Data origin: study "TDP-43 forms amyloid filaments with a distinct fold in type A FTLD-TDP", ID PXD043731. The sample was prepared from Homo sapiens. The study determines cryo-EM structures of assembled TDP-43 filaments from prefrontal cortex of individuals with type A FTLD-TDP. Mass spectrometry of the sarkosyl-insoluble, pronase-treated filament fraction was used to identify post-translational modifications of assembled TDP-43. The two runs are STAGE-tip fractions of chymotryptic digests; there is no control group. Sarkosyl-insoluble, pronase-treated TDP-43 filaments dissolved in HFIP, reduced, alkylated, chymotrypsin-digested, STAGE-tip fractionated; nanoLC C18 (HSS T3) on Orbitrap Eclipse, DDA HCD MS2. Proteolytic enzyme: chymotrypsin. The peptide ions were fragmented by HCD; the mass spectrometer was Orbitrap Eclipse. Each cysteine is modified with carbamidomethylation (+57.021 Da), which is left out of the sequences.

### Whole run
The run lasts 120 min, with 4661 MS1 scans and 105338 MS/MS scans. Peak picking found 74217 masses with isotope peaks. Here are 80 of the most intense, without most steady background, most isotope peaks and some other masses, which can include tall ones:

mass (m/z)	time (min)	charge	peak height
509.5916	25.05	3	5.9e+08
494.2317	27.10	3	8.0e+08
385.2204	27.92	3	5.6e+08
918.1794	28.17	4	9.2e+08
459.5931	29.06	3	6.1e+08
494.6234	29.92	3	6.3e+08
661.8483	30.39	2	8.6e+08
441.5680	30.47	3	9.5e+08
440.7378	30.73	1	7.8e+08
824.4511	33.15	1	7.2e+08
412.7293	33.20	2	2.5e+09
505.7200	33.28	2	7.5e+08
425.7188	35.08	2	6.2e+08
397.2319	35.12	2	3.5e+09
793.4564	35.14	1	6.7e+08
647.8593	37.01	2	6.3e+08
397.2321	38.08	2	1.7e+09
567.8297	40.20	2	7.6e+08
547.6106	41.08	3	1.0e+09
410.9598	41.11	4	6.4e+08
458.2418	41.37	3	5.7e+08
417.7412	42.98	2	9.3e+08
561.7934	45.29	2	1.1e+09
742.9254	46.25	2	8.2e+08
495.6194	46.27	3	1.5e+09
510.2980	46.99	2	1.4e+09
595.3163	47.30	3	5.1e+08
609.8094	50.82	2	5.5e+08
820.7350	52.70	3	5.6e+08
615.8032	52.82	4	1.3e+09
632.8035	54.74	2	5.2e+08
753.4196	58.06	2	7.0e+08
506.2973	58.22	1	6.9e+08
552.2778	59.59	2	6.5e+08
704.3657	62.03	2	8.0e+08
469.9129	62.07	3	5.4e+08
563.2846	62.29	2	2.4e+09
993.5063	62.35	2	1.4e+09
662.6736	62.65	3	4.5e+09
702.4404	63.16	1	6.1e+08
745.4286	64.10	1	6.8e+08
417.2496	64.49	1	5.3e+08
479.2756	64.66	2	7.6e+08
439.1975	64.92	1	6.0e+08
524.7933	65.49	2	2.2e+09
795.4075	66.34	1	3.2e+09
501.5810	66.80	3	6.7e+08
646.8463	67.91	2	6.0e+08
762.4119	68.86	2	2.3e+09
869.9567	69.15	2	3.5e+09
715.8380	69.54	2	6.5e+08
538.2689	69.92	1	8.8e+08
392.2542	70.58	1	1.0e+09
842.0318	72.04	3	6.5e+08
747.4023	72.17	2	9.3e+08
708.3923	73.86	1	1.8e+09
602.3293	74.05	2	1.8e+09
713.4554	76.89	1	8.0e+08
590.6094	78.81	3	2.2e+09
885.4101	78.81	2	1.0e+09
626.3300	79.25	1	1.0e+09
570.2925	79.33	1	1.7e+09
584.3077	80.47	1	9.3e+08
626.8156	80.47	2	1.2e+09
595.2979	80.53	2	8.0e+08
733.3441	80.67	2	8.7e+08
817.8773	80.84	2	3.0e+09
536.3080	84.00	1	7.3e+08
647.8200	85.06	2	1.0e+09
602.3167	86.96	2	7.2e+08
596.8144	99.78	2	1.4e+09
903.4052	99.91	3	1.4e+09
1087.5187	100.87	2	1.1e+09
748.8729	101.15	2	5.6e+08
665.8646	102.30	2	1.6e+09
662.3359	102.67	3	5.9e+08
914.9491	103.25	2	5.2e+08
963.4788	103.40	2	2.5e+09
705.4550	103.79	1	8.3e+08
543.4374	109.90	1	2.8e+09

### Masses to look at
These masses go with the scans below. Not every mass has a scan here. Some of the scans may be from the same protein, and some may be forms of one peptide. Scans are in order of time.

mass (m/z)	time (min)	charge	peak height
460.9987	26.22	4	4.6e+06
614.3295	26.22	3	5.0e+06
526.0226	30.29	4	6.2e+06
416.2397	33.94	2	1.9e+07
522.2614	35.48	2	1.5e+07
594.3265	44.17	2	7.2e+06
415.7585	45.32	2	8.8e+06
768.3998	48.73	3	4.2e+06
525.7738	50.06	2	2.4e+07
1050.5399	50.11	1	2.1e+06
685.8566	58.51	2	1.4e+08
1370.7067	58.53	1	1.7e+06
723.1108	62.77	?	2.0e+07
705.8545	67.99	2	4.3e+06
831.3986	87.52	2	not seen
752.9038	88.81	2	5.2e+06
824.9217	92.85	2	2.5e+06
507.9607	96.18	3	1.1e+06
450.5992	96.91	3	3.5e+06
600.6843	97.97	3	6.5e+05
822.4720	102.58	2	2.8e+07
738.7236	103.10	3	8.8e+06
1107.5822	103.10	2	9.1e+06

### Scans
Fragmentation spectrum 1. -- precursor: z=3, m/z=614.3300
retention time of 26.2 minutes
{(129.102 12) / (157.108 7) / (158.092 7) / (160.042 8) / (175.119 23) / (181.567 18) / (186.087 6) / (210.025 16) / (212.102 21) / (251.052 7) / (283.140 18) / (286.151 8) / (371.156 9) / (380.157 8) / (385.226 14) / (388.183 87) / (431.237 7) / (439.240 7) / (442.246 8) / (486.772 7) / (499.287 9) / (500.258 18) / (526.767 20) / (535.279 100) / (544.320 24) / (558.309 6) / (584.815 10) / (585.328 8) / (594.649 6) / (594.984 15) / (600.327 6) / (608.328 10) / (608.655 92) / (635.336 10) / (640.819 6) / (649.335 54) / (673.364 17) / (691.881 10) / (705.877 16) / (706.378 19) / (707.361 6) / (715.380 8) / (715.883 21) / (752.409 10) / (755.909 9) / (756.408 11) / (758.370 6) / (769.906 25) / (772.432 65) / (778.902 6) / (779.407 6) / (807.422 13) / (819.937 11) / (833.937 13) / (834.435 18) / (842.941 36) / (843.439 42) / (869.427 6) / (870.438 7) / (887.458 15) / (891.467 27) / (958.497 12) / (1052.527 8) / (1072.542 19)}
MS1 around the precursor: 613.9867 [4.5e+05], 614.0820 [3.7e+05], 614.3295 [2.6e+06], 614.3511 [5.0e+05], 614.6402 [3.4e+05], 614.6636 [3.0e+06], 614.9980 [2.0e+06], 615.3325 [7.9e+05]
Assignments: 175.119 = y1 +R, 431.237 = y3 +QQ, 544.320 = y4 +L, 673.364 = y5 +E, 772.432 = y6 +V, 887.458 = y7 +D, 958.497 = y8 +A, 1072.542 = y9 +N, 807.422 = y14++, 842.941 = y15++ +A, 500.258 = b5, 385.226 = b7++ +LR, 442.246 = b8++ +N, 535.279 = b10++ +AD, 584.815 = b11++ +V, 649.335 = b12++ +E, 705.877 = b13++ +L, 769.906 = b14++ +Q, 833.937 = b15++ +Q, 157.108 = y1-H2O, 158.092 = y1-NH3, 286.151 = y2-NH3, 870.438 = y7-NH3, 834.435 = y15-NH3++, 1052.527 = b10-NH3, 526.767 = b10-NH3++, 640.819 = b12-NH3++, 608.328 = p-H2O+++, 608.655 = p-NH3+++, 186.087 = NA internal, 706.378 = b13++ isotope, 843.439 = y15++ isotope
Best hit: RAGSQLRNADVELQQR
Match confidence: very high

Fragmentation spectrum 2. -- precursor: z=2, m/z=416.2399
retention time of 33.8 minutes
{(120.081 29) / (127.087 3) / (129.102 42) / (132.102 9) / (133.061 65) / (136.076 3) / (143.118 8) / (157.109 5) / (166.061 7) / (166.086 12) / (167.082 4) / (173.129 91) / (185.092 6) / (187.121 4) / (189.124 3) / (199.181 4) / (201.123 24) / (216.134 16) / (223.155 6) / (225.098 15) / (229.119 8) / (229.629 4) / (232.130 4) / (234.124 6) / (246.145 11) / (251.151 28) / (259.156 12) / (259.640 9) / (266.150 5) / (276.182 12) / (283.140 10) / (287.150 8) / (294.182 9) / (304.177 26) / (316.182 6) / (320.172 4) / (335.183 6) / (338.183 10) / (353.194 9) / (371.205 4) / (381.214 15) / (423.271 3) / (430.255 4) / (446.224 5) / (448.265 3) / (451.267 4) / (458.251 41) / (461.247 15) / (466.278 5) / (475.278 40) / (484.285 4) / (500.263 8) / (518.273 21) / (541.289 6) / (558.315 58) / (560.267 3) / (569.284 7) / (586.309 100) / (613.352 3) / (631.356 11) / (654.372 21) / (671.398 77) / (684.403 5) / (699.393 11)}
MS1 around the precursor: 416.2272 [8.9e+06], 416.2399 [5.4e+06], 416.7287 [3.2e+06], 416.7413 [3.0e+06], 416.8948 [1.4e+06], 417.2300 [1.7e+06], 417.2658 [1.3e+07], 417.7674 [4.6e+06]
Assignments: 166.086 = y1 +F, 294.182 = y2 +K, 381.214 = y3 +S, 518.273 = y4 +H, 259.640 = y4++, 631.356 = y5 +L, 316.182 = y5++, 201.123 = b2 +SL, 451.267 = b4 +LH, 500.263 = y4-H2O, 613.352 = y5-H2O, 173.129 = a2, 423.271 = a4, 320.172 = LHS-H2O internal, 335.183 = HSK-H2O internal, 338.183 = LHS internal, 353.194 = HSK internal, 466.278 = LHSK internal, 120.081 = imm F
Best hit: SLLHSKF
Match confidence: high

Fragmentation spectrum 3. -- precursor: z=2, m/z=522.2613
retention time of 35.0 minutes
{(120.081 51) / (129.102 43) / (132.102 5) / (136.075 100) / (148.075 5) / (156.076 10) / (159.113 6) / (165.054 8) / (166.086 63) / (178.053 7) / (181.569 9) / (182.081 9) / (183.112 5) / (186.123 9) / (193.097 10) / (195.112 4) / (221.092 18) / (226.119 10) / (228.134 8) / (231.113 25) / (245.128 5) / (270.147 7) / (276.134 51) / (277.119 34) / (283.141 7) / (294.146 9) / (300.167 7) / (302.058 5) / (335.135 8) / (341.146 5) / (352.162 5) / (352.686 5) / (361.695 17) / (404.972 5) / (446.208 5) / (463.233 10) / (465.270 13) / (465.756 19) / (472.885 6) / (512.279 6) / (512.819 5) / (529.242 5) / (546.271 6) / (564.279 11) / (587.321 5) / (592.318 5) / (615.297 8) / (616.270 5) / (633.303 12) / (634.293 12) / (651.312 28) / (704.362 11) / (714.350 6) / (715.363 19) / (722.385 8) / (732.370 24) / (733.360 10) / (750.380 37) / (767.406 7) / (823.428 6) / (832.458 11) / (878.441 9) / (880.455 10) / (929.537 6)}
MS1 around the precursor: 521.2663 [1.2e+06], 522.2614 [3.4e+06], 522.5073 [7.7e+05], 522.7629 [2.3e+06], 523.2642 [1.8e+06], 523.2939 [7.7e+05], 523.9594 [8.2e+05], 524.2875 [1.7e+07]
Assignments: 166.086 = y1 +F, 294.146 = y2 +Q, 823.428 = y7, 880.455 = y8 +G, 221.092 = b2 +YG, 335.135 = b3 +N, 463.233 = b4 +K, 564.279 = b5 +T, 651.312 = b6 +S, 750.380 = b7 +V, 878.441 = b8 +Q, 148.075 = y1-H2O, 276.134 = y2-H2O, 277.119 = y2-NH3, 446.208 = b4-NH3, 546.271 = b5-H2O, 633.303 = b6-H2O, 634.293 = b6-NH3, 732.370 = b7-H2O, 733.360 = b7-NH3, 193.097 = a2, 722.385 = a7, 228.134 = VQ internal, 300.167 = GNK internal, 120.081 = imm F, 136.075 = imm Y
Best hit: YGNKTSVQF
Match confidence: very high

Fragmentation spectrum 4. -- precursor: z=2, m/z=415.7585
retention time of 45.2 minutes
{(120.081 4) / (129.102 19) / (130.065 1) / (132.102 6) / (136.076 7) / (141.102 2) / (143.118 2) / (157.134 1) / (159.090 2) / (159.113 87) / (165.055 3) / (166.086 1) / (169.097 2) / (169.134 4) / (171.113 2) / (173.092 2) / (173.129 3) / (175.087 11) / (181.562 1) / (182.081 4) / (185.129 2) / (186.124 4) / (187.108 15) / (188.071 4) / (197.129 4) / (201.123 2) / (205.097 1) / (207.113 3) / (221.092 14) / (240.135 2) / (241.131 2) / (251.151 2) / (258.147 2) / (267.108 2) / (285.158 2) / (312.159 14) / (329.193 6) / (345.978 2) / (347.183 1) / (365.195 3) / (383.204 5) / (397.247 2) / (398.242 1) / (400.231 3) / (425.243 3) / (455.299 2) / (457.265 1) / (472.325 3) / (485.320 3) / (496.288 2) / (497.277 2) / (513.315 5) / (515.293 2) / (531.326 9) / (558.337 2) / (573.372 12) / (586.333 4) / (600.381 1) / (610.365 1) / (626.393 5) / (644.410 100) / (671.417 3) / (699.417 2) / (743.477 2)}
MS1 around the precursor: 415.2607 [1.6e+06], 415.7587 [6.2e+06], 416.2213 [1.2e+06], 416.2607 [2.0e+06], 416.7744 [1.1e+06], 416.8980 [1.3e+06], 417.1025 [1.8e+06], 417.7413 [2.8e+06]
Assignments: 132.102 = y1 +L, 472.325 = y4 +RAL, 573.372 = y5 +T, 644.410 = y6 +A, 743.477 = y7 +V, 187.108 = b2 +SV, 258.147 = b3 +A, 515.293 = b5 +TR, 586.333 = b6 +A, 699.417 = b7 +L, 455.299 = y4-NH3, 626.393 = y6-H2O, 169.097 = b2-H2O, 240.135 = b3-H2O, 285.158 = b6-NH3++, 159.113 = a2, 558.337 = a6, 671.417 = a7, 143.118 = VA-CO internal, 157.134 = AL-CO internal, 171.113 = VA internal, 173.092 = AT internal, 185.129 = AL internal, 329.193 = ATR internal, 400.231 = ATRA internal
Best hit: SVATRALL
Match confidence: very high

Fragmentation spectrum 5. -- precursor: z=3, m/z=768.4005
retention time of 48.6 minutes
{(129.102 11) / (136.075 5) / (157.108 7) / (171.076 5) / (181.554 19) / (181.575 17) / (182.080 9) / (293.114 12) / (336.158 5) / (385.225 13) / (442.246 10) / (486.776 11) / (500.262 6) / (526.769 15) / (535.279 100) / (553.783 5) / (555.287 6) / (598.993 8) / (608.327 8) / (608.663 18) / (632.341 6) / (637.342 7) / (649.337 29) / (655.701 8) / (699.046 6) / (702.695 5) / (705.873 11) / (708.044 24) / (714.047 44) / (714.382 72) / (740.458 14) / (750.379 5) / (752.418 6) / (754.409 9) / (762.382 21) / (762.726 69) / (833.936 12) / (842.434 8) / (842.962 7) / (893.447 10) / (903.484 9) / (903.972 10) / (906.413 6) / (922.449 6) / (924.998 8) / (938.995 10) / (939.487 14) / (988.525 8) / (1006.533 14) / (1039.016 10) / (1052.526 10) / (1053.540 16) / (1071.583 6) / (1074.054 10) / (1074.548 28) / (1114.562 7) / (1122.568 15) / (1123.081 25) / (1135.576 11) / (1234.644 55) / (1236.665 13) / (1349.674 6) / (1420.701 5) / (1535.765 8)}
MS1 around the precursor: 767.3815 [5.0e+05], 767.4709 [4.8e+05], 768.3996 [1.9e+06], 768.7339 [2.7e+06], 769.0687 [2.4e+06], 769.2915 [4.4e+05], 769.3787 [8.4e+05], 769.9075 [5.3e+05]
Against scan 1, this peptide measures about 462.21 Da heavier. The peaks in common include that scan's b5, b7++, b8++, b10++, b12++, b13++ and b15++. Moved by the same mass: that scan's y3 to 893.447 (y7 here), y4 to 1006.533 (y8 here), y5 to 1135.576 (y9 here), y6 to 1234.644 (y10 here), y7 to 1349.674 (y11 here).
Assignments: 182.080 = y1 +Y, 893.447 = y7, 1006.533 = y8 +L, 1135.576 = y9 +E, 1234.644 = y10 +V, 1349.674 = y11 +D, 1420.701 = y12 +A, 1074.054 = y19++, 500.262 = b5, 385.225 = b7++ +LR, 442.246 = b8++ +N, 535.279 = b10++ +AD, 649.337 = b12++ +VE, 705.873 = b13++ +L, 833.936 = b15++ +QQ, 293.114 = y2-H2O, 988.525 = y8-H2O, 752.418 = b7-NH3, 1052.526 = b10-NH3, 526.769 = b10-NH3++, 903.484 = b16-NH3++, 938.995 = b17-NH3++, 762.726 = p-NH3+++, 136.075 = imm Y
Best hit: RAGSQLRNADVELQQRAVEY
Match confidence: very high

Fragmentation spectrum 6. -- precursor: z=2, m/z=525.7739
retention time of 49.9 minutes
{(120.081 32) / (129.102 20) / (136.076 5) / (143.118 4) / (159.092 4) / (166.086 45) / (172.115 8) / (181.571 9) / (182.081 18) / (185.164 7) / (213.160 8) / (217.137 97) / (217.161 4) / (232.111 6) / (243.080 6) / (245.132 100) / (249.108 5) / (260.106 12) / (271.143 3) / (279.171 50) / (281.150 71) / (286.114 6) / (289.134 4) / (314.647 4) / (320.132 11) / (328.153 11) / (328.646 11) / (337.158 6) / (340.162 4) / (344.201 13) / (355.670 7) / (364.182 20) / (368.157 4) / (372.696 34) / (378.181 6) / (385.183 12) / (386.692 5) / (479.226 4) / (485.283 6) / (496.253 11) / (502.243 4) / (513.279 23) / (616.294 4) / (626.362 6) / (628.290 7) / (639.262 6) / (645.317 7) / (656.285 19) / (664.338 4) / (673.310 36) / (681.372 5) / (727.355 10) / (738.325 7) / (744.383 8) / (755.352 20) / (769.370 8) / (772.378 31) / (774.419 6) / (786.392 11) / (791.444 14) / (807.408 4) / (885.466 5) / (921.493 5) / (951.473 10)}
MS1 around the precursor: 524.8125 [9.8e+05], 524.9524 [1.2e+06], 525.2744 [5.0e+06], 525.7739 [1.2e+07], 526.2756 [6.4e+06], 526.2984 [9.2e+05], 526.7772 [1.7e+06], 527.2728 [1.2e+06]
Assignments: 166.086 = y1 +F, 279.171 = y2 +L, 791.444 = y7, 951.473 = y8 +C, 260.106 = b2 +VC, 502.243 = b4 +KN, 616.294 = b5 +N, 673.310 = b6 +G, 337.158 = b6++, 772.378 = b7 +V, 386.692 = b7++, 885.466 = b8 +L, 774.419 = y7-NH3, 656.285 = b6-NH3, 328.153 = b6-H2O++, 328.646 = b6-NH3++, 755.352 = b7-NH3, 378.181 = b7-NH3++, 232.111 = a2, 645.317 = a6, 744.383 = a7, 271.143 = NGV internal, 286.114 = NNG internal, 385.183 = NNGV internal, 120.081 = imm F
Best hit: VCKNNGVLF
Match confidence: very high

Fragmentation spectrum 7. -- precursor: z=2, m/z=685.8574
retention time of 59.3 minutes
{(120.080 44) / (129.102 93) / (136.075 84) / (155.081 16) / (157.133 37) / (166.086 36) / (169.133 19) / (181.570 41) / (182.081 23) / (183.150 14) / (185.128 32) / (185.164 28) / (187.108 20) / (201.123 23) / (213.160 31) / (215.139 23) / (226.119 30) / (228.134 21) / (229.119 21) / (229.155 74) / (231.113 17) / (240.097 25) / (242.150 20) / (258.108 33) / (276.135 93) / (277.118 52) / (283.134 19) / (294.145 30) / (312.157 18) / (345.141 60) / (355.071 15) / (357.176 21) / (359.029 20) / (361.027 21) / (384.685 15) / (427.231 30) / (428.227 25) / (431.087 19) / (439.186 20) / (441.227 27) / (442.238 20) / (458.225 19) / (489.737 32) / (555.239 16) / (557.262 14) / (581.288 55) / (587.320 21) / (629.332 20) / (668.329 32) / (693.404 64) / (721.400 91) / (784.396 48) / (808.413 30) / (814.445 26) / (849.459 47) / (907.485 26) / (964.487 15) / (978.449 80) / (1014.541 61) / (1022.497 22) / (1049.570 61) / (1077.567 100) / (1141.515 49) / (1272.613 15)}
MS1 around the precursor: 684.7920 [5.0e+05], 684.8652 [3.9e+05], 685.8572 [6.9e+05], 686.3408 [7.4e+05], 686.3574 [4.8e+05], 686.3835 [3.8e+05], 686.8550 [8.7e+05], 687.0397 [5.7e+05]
Assignments: 166.086 = y1 +F, 294.145 = y2 +Q, 587.320 = y5 +PPV, 1014.541 = y9, 185.128 = b2 +IA, 242.150 = b3 +G, 357.176 = b4 +D, 784.396 = b8, 441.227 = b9++ +P, 1077.567 = b11 +PV, 276.135 = y2-H2O, 277.118 = y2-NH3, 157.133 = a2, 1049.570 = a11, 428.227 = PRSS internal, 120.080 = imm F
Best hit: IAGDPRSSPPVQF
Match confidence: very high

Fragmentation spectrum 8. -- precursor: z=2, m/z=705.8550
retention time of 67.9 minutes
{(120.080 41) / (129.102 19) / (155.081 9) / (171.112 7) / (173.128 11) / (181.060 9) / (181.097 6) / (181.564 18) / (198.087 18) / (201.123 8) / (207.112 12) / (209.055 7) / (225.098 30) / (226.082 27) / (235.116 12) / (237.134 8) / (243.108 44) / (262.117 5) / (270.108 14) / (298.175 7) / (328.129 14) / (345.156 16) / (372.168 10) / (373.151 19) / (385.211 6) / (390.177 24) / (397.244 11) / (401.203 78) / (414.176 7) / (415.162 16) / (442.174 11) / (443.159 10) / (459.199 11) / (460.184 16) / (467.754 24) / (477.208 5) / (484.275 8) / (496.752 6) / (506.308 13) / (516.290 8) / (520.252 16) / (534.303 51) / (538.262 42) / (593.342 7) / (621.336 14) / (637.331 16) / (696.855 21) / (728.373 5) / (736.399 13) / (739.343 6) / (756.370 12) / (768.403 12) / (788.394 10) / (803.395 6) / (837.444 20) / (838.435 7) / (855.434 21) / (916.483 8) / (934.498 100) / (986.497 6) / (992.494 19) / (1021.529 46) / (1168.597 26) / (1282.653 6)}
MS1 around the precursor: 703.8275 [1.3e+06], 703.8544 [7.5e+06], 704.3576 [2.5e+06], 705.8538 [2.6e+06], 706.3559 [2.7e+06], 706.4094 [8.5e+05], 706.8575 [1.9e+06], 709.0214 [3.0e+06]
Assignments: 401.203 = y4, 538.262 = y5 +H, 637.331 = y6 +V, 736.399 = y7 +V, 837.444 = y8 +T, 934.498 = y9 +P, 467.754 = y9++, 1021.529 = y10 +S, 1168.597 = y11 +F, 1282.653 = y12 +N, 243.108 = b2 +QN, 390.177 = b3 +F, 477.208 = b4 +S, 520.252 = y5-H2O, 916.483 = y9-H2O, 225.098 = b2-H2O, 226.082 = b2-NH3, 372.168 = b3-H2O, 373.151 = b3-NH3, 459.199 = b4-H2O, 460.184 = b4-NH3, 756.370 = b7-H2O, 855.434 = b8-H2O, 992.494 = b9-H2O, 496.752 = b9-H2O++, 696.855 = p-H2O++, 155.081 = PG internal, 173.128 = TV-CO internal, 201.123 = TV internal, 237.134 = VH internal, 262.117 = NF internal, 270.108 = PGD internal, 298.175 = PTV internal, 397.244 = PTVV internal, 534.303 = PTVVH internal, 120.080 = imm F
Best hit: QNFSPTVVHPGDL
Match confidence: very high

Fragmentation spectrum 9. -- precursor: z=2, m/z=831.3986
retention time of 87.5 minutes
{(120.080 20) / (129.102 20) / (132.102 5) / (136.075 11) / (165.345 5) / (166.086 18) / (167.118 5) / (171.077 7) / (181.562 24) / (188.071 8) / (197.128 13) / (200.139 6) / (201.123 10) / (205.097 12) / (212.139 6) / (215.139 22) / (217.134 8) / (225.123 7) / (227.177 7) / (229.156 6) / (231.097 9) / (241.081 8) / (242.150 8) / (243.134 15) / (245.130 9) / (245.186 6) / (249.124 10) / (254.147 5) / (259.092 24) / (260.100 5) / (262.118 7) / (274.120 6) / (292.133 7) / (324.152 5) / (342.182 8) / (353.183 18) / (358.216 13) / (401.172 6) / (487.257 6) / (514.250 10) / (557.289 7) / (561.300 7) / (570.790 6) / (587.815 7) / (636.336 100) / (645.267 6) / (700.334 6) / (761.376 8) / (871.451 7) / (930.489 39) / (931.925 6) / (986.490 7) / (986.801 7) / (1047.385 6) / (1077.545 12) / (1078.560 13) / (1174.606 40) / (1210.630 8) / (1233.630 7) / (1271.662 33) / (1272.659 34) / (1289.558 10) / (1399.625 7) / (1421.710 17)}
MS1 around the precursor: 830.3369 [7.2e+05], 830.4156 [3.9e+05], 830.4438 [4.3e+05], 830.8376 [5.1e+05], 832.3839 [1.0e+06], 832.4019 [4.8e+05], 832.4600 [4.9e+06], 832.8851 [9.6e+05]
Assignments: 132.102 = y1 +L, 245.186 = y2 +I, 930.489 = y8, 1174.606 = y10 +PF, 587.815 = y10++, 1271.662 = y11 +P, 636.336 = y11++, 259.092 = b2 +EE, 227.177 = y2-H2O, 241.081 = b2-H2O, 231.097 = a2, 342.182 = PPF internal, 120.080 = imm F, 1272.659 = y11 isotope
Best hit: EEMPPFPERESSIL selected as M+1
Match confidence: very high

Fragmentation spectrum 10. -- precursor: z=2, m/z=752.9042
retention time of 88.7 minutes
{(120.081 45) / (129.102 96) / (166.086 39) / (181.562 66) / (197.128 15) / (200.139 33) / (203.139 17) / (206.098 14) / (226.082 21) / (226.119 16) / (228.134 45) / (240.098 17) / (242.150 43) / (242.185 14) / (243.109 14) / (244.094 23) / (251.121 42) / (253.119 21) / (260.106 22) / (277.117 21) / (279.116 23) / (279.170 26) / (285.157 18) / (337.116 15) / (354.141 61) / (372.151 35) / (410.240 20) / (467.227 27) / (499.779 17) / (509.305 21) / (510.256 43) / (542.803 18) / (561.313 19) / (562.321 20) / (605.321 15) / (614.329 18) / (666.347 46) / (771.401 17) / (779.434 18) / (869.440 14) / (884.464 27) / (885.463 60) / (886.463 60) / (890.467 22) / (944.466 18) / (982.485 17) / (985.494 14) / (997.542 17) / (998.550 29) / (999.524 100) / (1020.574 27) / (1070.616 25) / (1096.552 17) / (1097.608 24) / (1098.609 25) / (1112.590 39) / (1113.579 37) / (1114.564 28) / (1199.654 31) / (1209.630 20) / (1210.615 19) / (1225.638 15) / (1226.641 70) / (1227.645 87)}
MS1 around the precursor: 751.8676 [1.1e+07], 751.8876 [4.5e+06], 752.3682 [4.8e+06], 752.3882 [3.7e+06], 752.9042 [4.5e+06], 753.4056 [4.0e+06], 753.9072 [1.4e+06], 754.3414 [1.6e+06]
Assignments: 166.086 = y1 +F, 510.256 = y4 +KSE, 666.347 = y6 +GV, 779.434 = y7 +I, 1020.574 = y9 +LQ, 244.094 = b2 +EN, 372.151 = b3 +Q, 562.321 = b10++, 277.117 = y2-H2O, 890.467 = y8-NH3, 226.082 = b2-H2O, 354.141 = b3-H2O, 467.227 = b4-H2O, 120.081 = imm F
Best hit: ENQLLQIGVKSEF
Match confidence: very high

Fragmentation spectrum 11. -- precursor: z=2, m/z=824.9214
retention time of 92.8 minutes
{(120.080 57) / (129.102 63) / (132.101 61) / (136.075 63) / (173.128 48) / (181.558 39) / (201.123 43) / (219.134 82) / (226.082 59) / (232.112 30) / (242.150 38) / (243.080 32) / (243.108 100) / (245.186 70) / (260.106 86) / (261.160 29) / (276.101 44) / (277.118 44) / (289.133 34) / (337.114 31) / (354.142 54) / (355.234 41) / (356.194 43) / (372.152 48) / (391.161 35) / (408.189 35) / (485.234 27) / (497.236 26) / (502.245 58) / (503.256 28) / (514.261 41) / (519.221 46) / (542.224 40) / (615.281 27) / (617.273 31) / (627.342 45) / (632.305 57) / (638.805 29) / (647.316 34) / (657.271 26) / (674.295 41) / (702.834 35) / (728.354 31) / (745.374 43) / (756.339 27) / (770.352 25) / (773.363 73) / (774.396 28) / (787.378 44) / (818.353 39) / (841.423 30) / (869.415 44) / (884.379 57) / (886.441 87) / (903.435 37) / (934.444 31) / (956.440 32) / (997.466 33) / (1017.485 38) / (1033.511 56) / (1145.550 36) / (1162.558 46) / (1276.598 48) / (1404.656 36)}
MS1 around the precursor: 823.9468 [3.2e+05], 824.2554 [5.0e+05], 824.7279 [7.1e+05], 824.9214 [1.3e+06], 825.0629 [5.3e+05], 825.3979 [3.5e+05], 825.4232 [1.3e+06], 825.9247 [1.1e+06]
Assignments: 132.101 = y1 +L, 245.186 = y2 +L, 260.106 = b2 +VC, 502.245 = b4 +KN, 617.273 = b5 +N(deam), 674.295 = b6 +G, 773.363 = b7 +V, 886.441 = b8 +L, 1033.511 = b9 +F, 1162.558 = b10 +E, 1276.598 = b11 +N, 638.805 = b11++, 1404.656 = b12 +Q, 702.834 = b12++, 355.234 = y3-H2O, 657.271 = b6-NH3, 756.339 = b7-NH3, 869.415 = b8-NH3, 232.112 = a2, 354.142 = ENQ-H2O internal, 356.194 = NQL internal, 372.152 = ENQ internal, 391.161 = FEN internal, 485.234 = ENQL internal, 519.221 = FENQ internal, 120.080 = imm F
Best hit: VCKNN(deam)GVLFENQLL
Match confidence: moderate
Alternative assignments: VCKN(deam)NGVLFENQLL - very low

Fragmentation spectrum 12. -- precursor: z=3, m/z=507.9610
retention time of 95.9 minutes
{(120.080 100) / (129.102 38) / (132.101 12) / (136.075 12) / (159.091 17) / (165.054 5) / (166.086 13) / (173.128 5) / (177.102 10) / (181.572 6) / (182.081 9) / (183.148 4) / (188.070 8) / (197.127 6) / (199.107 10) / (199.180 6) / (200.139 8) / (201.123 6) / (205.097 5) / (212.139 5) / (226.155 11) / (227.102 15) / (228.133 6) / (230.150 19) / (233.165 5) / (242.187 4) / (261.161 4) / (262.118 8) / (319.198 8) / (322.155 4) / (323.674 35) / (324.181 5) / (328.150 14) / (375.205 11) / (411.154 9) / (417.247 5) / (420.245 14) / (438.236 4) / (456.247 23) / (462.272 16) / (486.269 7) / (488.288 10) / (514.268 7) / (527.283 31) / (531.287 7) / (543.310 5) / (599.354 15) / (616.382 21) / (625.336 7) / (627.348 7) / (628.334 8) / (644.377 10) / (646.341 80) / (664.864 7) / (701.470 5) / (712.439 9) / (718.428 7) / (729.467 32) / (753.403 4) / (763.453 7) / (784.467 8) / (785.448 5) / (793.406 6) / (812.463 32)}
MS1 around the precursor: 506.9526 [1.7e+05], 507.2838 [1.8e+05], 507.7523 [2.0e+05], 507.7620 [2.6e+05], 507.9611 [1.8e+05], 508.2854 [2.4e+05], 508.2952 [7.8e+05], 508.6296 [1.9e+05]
Assignments: 319.198 = y3 +KAT, 420.245 = y4 +T, 646.341 = y6 +PE, 323.674 = y6++, 793.406 = y7 +F, 242.187 = b2 +IK, 616.382 = b5 +FIN, 729.467 = b6 +L, 628.334 = y6-H2O, 599.354 = b5-NH3, 712.439 = b6-NH3, 543.310 = b9-NH3++, 701.470 = a6, 199.107 = PE-CO internal, 200.139 = KA internal, 212.139 = TK-H2O internal, 227.102 = PE internal, 228.133 = IN internal, 230.150 = TK internal, 233.165 = FI-CO internal, 261.161 = FI internal, 328.150 = PET internal, 375.205 = FIN internal, 456.247 = PETK internal, 488.288 = FINL internal, 527.283 = PETKA internal, 120.080 = imm F
Best hit: IKFINLFPETKAT
Match confidence: very high

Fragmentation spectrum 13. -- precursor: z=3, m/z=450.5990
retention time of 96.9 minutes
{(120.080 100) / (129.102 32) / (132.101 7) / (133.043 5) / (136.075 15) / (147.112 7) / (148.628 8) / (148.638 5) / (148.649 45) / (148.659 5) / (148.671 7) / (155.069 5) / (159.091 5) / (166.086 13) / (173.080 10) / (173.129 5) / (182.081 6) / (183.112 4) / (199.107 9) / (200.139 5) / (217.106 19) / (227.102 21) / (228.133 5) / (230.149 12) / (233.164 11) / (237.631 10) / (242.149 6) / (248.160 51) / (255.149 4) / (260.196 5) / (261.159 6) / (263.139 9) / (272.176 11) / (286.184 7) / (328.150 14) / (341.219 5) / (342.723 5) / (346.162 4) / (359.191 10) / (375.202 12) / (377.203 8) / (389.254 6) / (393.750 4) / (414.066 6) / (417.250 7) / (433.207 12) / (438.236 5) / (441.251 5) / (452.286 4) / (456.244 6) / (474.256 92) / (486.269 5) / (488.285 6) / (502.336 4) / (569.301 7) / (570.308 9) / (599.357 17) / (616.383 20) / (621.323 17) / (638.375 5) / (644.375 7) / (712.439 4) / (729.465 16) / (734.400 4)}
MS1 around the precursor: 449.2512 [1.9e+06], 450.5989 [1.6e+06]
Relative to scan 12, the neutral mass is about 172.09 Da lighter. The peaks in common include scan 12's b5 and b6. Moved by the same mass, divided by the ion's charge: scan 12's y3 to 147.112 (y1 here), y4 to 248.160 (y2 here), y6 to 474.256 (y4 here), y6++ to 237.631 (y4++ here), y7 to 621.323 (y5 here).
Assignments: 147.112 = y1 +K, 248.160 = y2 +T, 377.203 = y3 +E, 474.256 = y4 +P, 237.631 = y4++, 621.323 = y5 +F, 734.400 = y6 +L, 389.254 = b3 +IKF, 502.336 = b4 +I, 616.383 = b5 +N, 729.465 = b6 +L, 129.102 = y1-H2O, 230.149 = y2-H2O, 359.191 = y3-H2O, 456.244 = y4-H2O, 599.357 = b5-NH3, 712.439 = b6-NH3, 199.107 = PE-CO internal, 200.139 = IN-CO internal, 227.102 = PE internal, 228.133 = IN internal, 233.164 = FI-CO internal, 261.159 = FI internal, 328.150 = PET internal, 341.219 = INL internal, 375.202 = FIN internal, 488.285 = FINL internal, 120.080 = imm F
Best hit: IKFINLFPETK
Match confidence: very high

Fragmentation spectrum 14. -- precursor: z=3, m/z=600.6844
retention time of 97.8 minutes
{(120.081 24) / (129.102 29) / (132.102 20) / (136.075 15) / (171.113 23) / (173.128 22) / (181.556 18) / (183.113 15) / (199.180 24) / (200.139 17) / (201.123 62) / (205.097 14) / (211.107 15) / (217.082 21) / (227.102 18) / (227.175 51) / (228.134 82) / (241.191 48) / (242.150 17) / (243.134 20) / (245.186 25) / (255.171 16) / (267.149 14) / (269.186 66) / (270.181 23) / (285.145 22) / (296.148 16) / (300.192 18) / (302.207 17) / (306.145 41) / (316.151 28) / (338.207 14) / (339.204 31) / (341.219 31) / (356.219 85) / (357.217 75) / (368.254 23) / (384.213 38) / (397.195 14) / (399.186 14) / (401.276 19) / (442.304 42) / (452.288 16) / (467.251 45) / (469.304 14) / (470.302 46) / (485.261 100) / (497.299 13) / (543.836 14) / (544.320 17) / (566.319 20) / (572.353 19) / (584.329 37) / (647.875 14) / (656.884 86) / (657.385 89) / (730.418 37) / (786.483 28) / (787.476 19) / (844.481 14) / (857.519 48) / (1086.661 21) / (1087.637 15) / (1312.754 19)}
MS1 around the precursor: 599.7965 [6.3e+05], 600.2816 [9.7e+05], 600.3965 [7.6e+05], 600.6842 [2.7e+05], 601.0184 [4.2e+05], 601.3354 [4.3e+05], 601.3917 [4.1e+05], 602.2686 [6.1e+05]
Assignments: 572.353 = y5, 786.483 = y7 +TI, 857.519 = y8 +A, 1086.661 = y10 +TK, 543.836 = y10++, 1312.754 = y12 +PE, 656.884 = y12++, 730.418 = y13++ +F, 228.134 = b2 +IN, 341.219 = b3 +L, 647.875 = y12-H2O++, 211.107 = b2-NH3, 200.139 = a2, 270.181 = GVL internal, 120.081 = imm F, 657.385 = y12++ isotope
Best hit: INLFPETKATIQGVLR
Match confidence: high

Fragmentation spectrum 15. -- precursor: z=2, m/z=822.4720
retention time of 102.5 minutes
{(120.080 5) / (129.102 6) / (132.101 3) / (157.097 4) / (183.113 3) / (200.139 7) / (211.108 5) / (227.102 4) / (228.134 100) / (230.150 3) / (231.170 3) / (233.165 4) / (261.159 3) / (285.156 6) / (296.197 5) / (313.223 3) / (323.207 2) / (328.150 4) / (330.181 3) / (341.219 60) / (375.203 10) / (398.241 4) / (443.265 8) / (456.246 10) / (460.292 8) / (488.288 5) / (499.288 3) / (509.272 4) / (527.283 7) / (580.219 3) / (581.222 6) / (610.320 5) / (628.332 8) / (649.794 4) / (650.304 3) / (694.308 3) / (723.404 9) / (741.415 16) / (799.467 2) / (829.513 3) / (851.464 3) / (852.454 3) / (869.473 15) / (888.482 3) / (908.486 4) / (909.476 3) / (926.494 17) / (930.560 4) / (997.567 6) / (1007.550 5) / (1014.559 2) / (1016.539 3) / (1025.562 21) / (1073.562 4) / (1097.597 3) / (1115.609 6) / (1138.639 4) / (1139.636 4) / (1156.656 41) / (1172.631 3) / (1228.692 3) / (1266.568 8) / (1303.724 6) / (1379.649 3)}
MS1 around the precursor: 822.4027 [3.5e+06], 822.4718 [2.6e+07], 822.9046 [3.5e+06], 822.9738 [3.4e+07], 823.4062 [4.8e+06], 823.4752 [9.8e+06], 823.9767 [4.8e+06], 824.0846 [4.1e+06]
Compared with scan 14, the neutral mass is about 156.10 Da lighter. Shared peaks include scan 14's b2 and b3. Moved by the same mass: scan 14's y10 to 930.560 (y9 here), y12 to 1156.656 (y11 here).
Assignments: 132.101 = y1 +L, 231.170 = y2 +V, 829.513 = y8, 930.560 = y9 +T, 1156.656 = y11 +PE, 1303.724 = y12 +F, 228.134 = b2 +IN, 341.219 = b3 +L, 488.288 = b4 +F, 1014.559 = b9, 1115.609 = b10 +T, 1228.692 = b11 +I, 398.241 = y4-H2O, 1138.639 = y11-H2O, 1139.636 = y11-NH3, 211.108 = b2-NH3, 323.207 = b3-H2O, 926.494 = b8-NH3, 1097.597 = b10-H2O, 200.139 = a2, 313.223 = a3, 460.292 = a4, 129.102 = GV-CO internal, 157.097 = GV internal, 227.102 = PE internal, 230.150 = TK internal, 233.165 = LF-CO internal, 261.159 = LF internal, 285.156 = QGV internal, 328.150 = PET internal, 375.203 = NLF internal, 456.246 = PETK internal, 527.283 = PETKA internal, 628.332 = PETKAT internal, 120.080 = imm F
Best hit: INLFPETKATIQGVL
Match confidence: very high

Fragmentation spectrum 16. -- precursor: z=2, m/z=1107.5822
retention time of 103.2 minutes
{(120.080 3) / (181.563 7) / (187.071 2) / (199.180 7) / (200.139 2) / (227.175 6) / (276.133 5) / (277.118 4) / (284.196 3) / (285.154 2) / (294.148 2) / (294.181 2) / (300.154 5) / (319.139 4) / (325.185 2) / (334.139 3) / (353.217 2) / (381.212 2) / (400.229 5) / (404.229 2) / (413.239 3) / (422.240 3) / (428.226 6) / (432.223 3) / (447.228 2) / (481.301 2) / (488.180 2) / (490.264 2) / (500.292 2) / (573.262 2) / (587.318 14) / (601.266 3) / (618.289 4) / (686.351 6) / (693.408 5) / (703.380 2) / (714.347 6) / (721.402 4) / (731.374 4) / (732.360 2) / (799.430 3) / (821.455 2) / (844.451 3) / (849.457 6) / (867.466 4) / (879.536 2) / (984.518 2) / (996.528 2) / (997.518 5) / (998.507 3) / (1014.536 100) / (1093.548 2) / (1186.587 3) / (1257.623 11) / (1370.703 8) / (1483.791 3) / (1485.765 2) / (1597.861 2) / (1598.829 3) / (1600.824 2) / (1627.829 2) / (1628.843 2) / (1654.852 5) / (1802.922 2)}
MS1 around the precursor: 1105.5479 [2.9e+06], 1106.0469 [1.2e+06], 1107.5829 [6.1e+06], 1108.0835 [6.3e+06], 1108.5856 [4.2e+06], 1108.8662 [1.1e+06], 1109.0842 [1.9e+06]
Compared with scan 7, this peptide measures about 843.45 Da heavier. The peaks in common include that scan's y2, y5 and y9. Shifted by that mass: scan 7's b8 to 1627.829 (b16 here).
Assignments: 294.148 = y2 +QF, 490.264 = y4 +PV, 587.318 = y5 +P, 1014.536 = y9, 1186.587 = y11 +GD, 1257.623 = y12 +A, 1370.703 = y13 +I, 1483.791 = y14 +L, 799.430 = y15++ +N, 1654.852 = y16 +G, 227.175 = b2 +IL, 284.196 = b3 +G, 413.239 = b4 +E, 731.374 = b7 +FGN, 844.451 = b8 +L, 1627.829 = b16, 276.133 = y2-H2O, 277.118 = y2-NH3, 996.528 = y9-H2O, 997.518 = y9-NH3, 714.347 = b7-NH3, 199.180 = a2, 703.380 = a7, 187.071 = GE internal, 285.154 = GNL internal, 294.181 = PPV internal, 300.154 = LGE internal, 319.139 = FGN internal, 325.185 = PVQ internal, 334.139 = GEF internal, 381.212 = SPPV internal, 422.240 = PPVQ internal, 428.226 = PRSS internal, 432.223 = FGNL internal, 120.080 = imm F, 1628.843 = b16 isotope
Best hit: ILGEFGNLIAGDPRSSPPVQF
Match confidence: very high

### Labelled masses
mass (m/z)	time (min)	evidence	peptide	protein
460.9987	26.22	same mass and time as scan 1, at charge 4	RAGSQLRNADVELQQR	AP2A1
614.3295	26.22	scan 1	RAGSQLRNADVELQQR	AP2A1
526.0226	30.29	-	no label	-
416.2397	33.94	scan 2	SLLHSKF	AP2A1
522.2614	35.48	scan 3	YGNKTSVQF	AP2A1
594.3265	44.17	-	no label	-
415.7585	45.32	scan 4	SVATRALL	AP2A1
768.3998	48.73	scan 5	RAGSQLRNADVELQQRAVEY	AP2A1
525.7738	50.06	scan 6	VCKNNGVLF	AP2A1 (or a close relative)
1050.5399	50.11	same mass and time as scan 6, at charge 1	VCKNNGVLF	AP2A1 (or a close relative)
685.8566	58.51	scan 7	IAGDPRSSPPVQF	AP2A1
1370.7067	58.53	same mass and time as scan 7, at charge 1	IAGDPRSSPPVQF	AP2A1
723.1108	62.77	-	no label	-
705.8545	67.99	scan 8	QNFSPTVVHPGDL	AP2A1
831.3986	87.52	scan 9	EEMPPFPERESSIL selected as M+1	AP2A1 (or a close relative)
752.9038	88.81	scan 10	ENQLLQIGVKSEF	AP2A1
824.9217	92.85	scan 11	VCKNN(deam)GVLFENQLL (site uncertain)	AP2A1 (or a close relative)
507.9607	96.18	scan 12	IKFINLFPETKAT	AP2A1
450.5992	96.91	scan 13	IKFINLFPETK	AP2A1
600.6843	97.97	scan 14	INLFPETKATIQGVLR	AP2A1
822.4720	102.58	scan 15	INLFPETKATIQGVL	AP2A1
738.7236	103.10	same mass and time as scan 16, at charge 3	ILGEFGNLIAGDPRSSPPVQF	AP2A1
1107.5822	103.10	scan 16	ILGEFGNLIAGDPRSSPPVQF	AP2A1

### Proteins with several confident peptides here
- Scans 1, 2, 3, 4, 5, 6, 7, 8, 9, 10, 11, 12, 13, 14, 15 and 16: 16 peptides of AP-2 complex subunit alpha-1 (AP2A1, O95782). These scans cover residues 503-530, 534-541, 546-583, 600-613, 748-769 and 780-801 of its 977 residues. 3 of the peptides could also come from a close relative.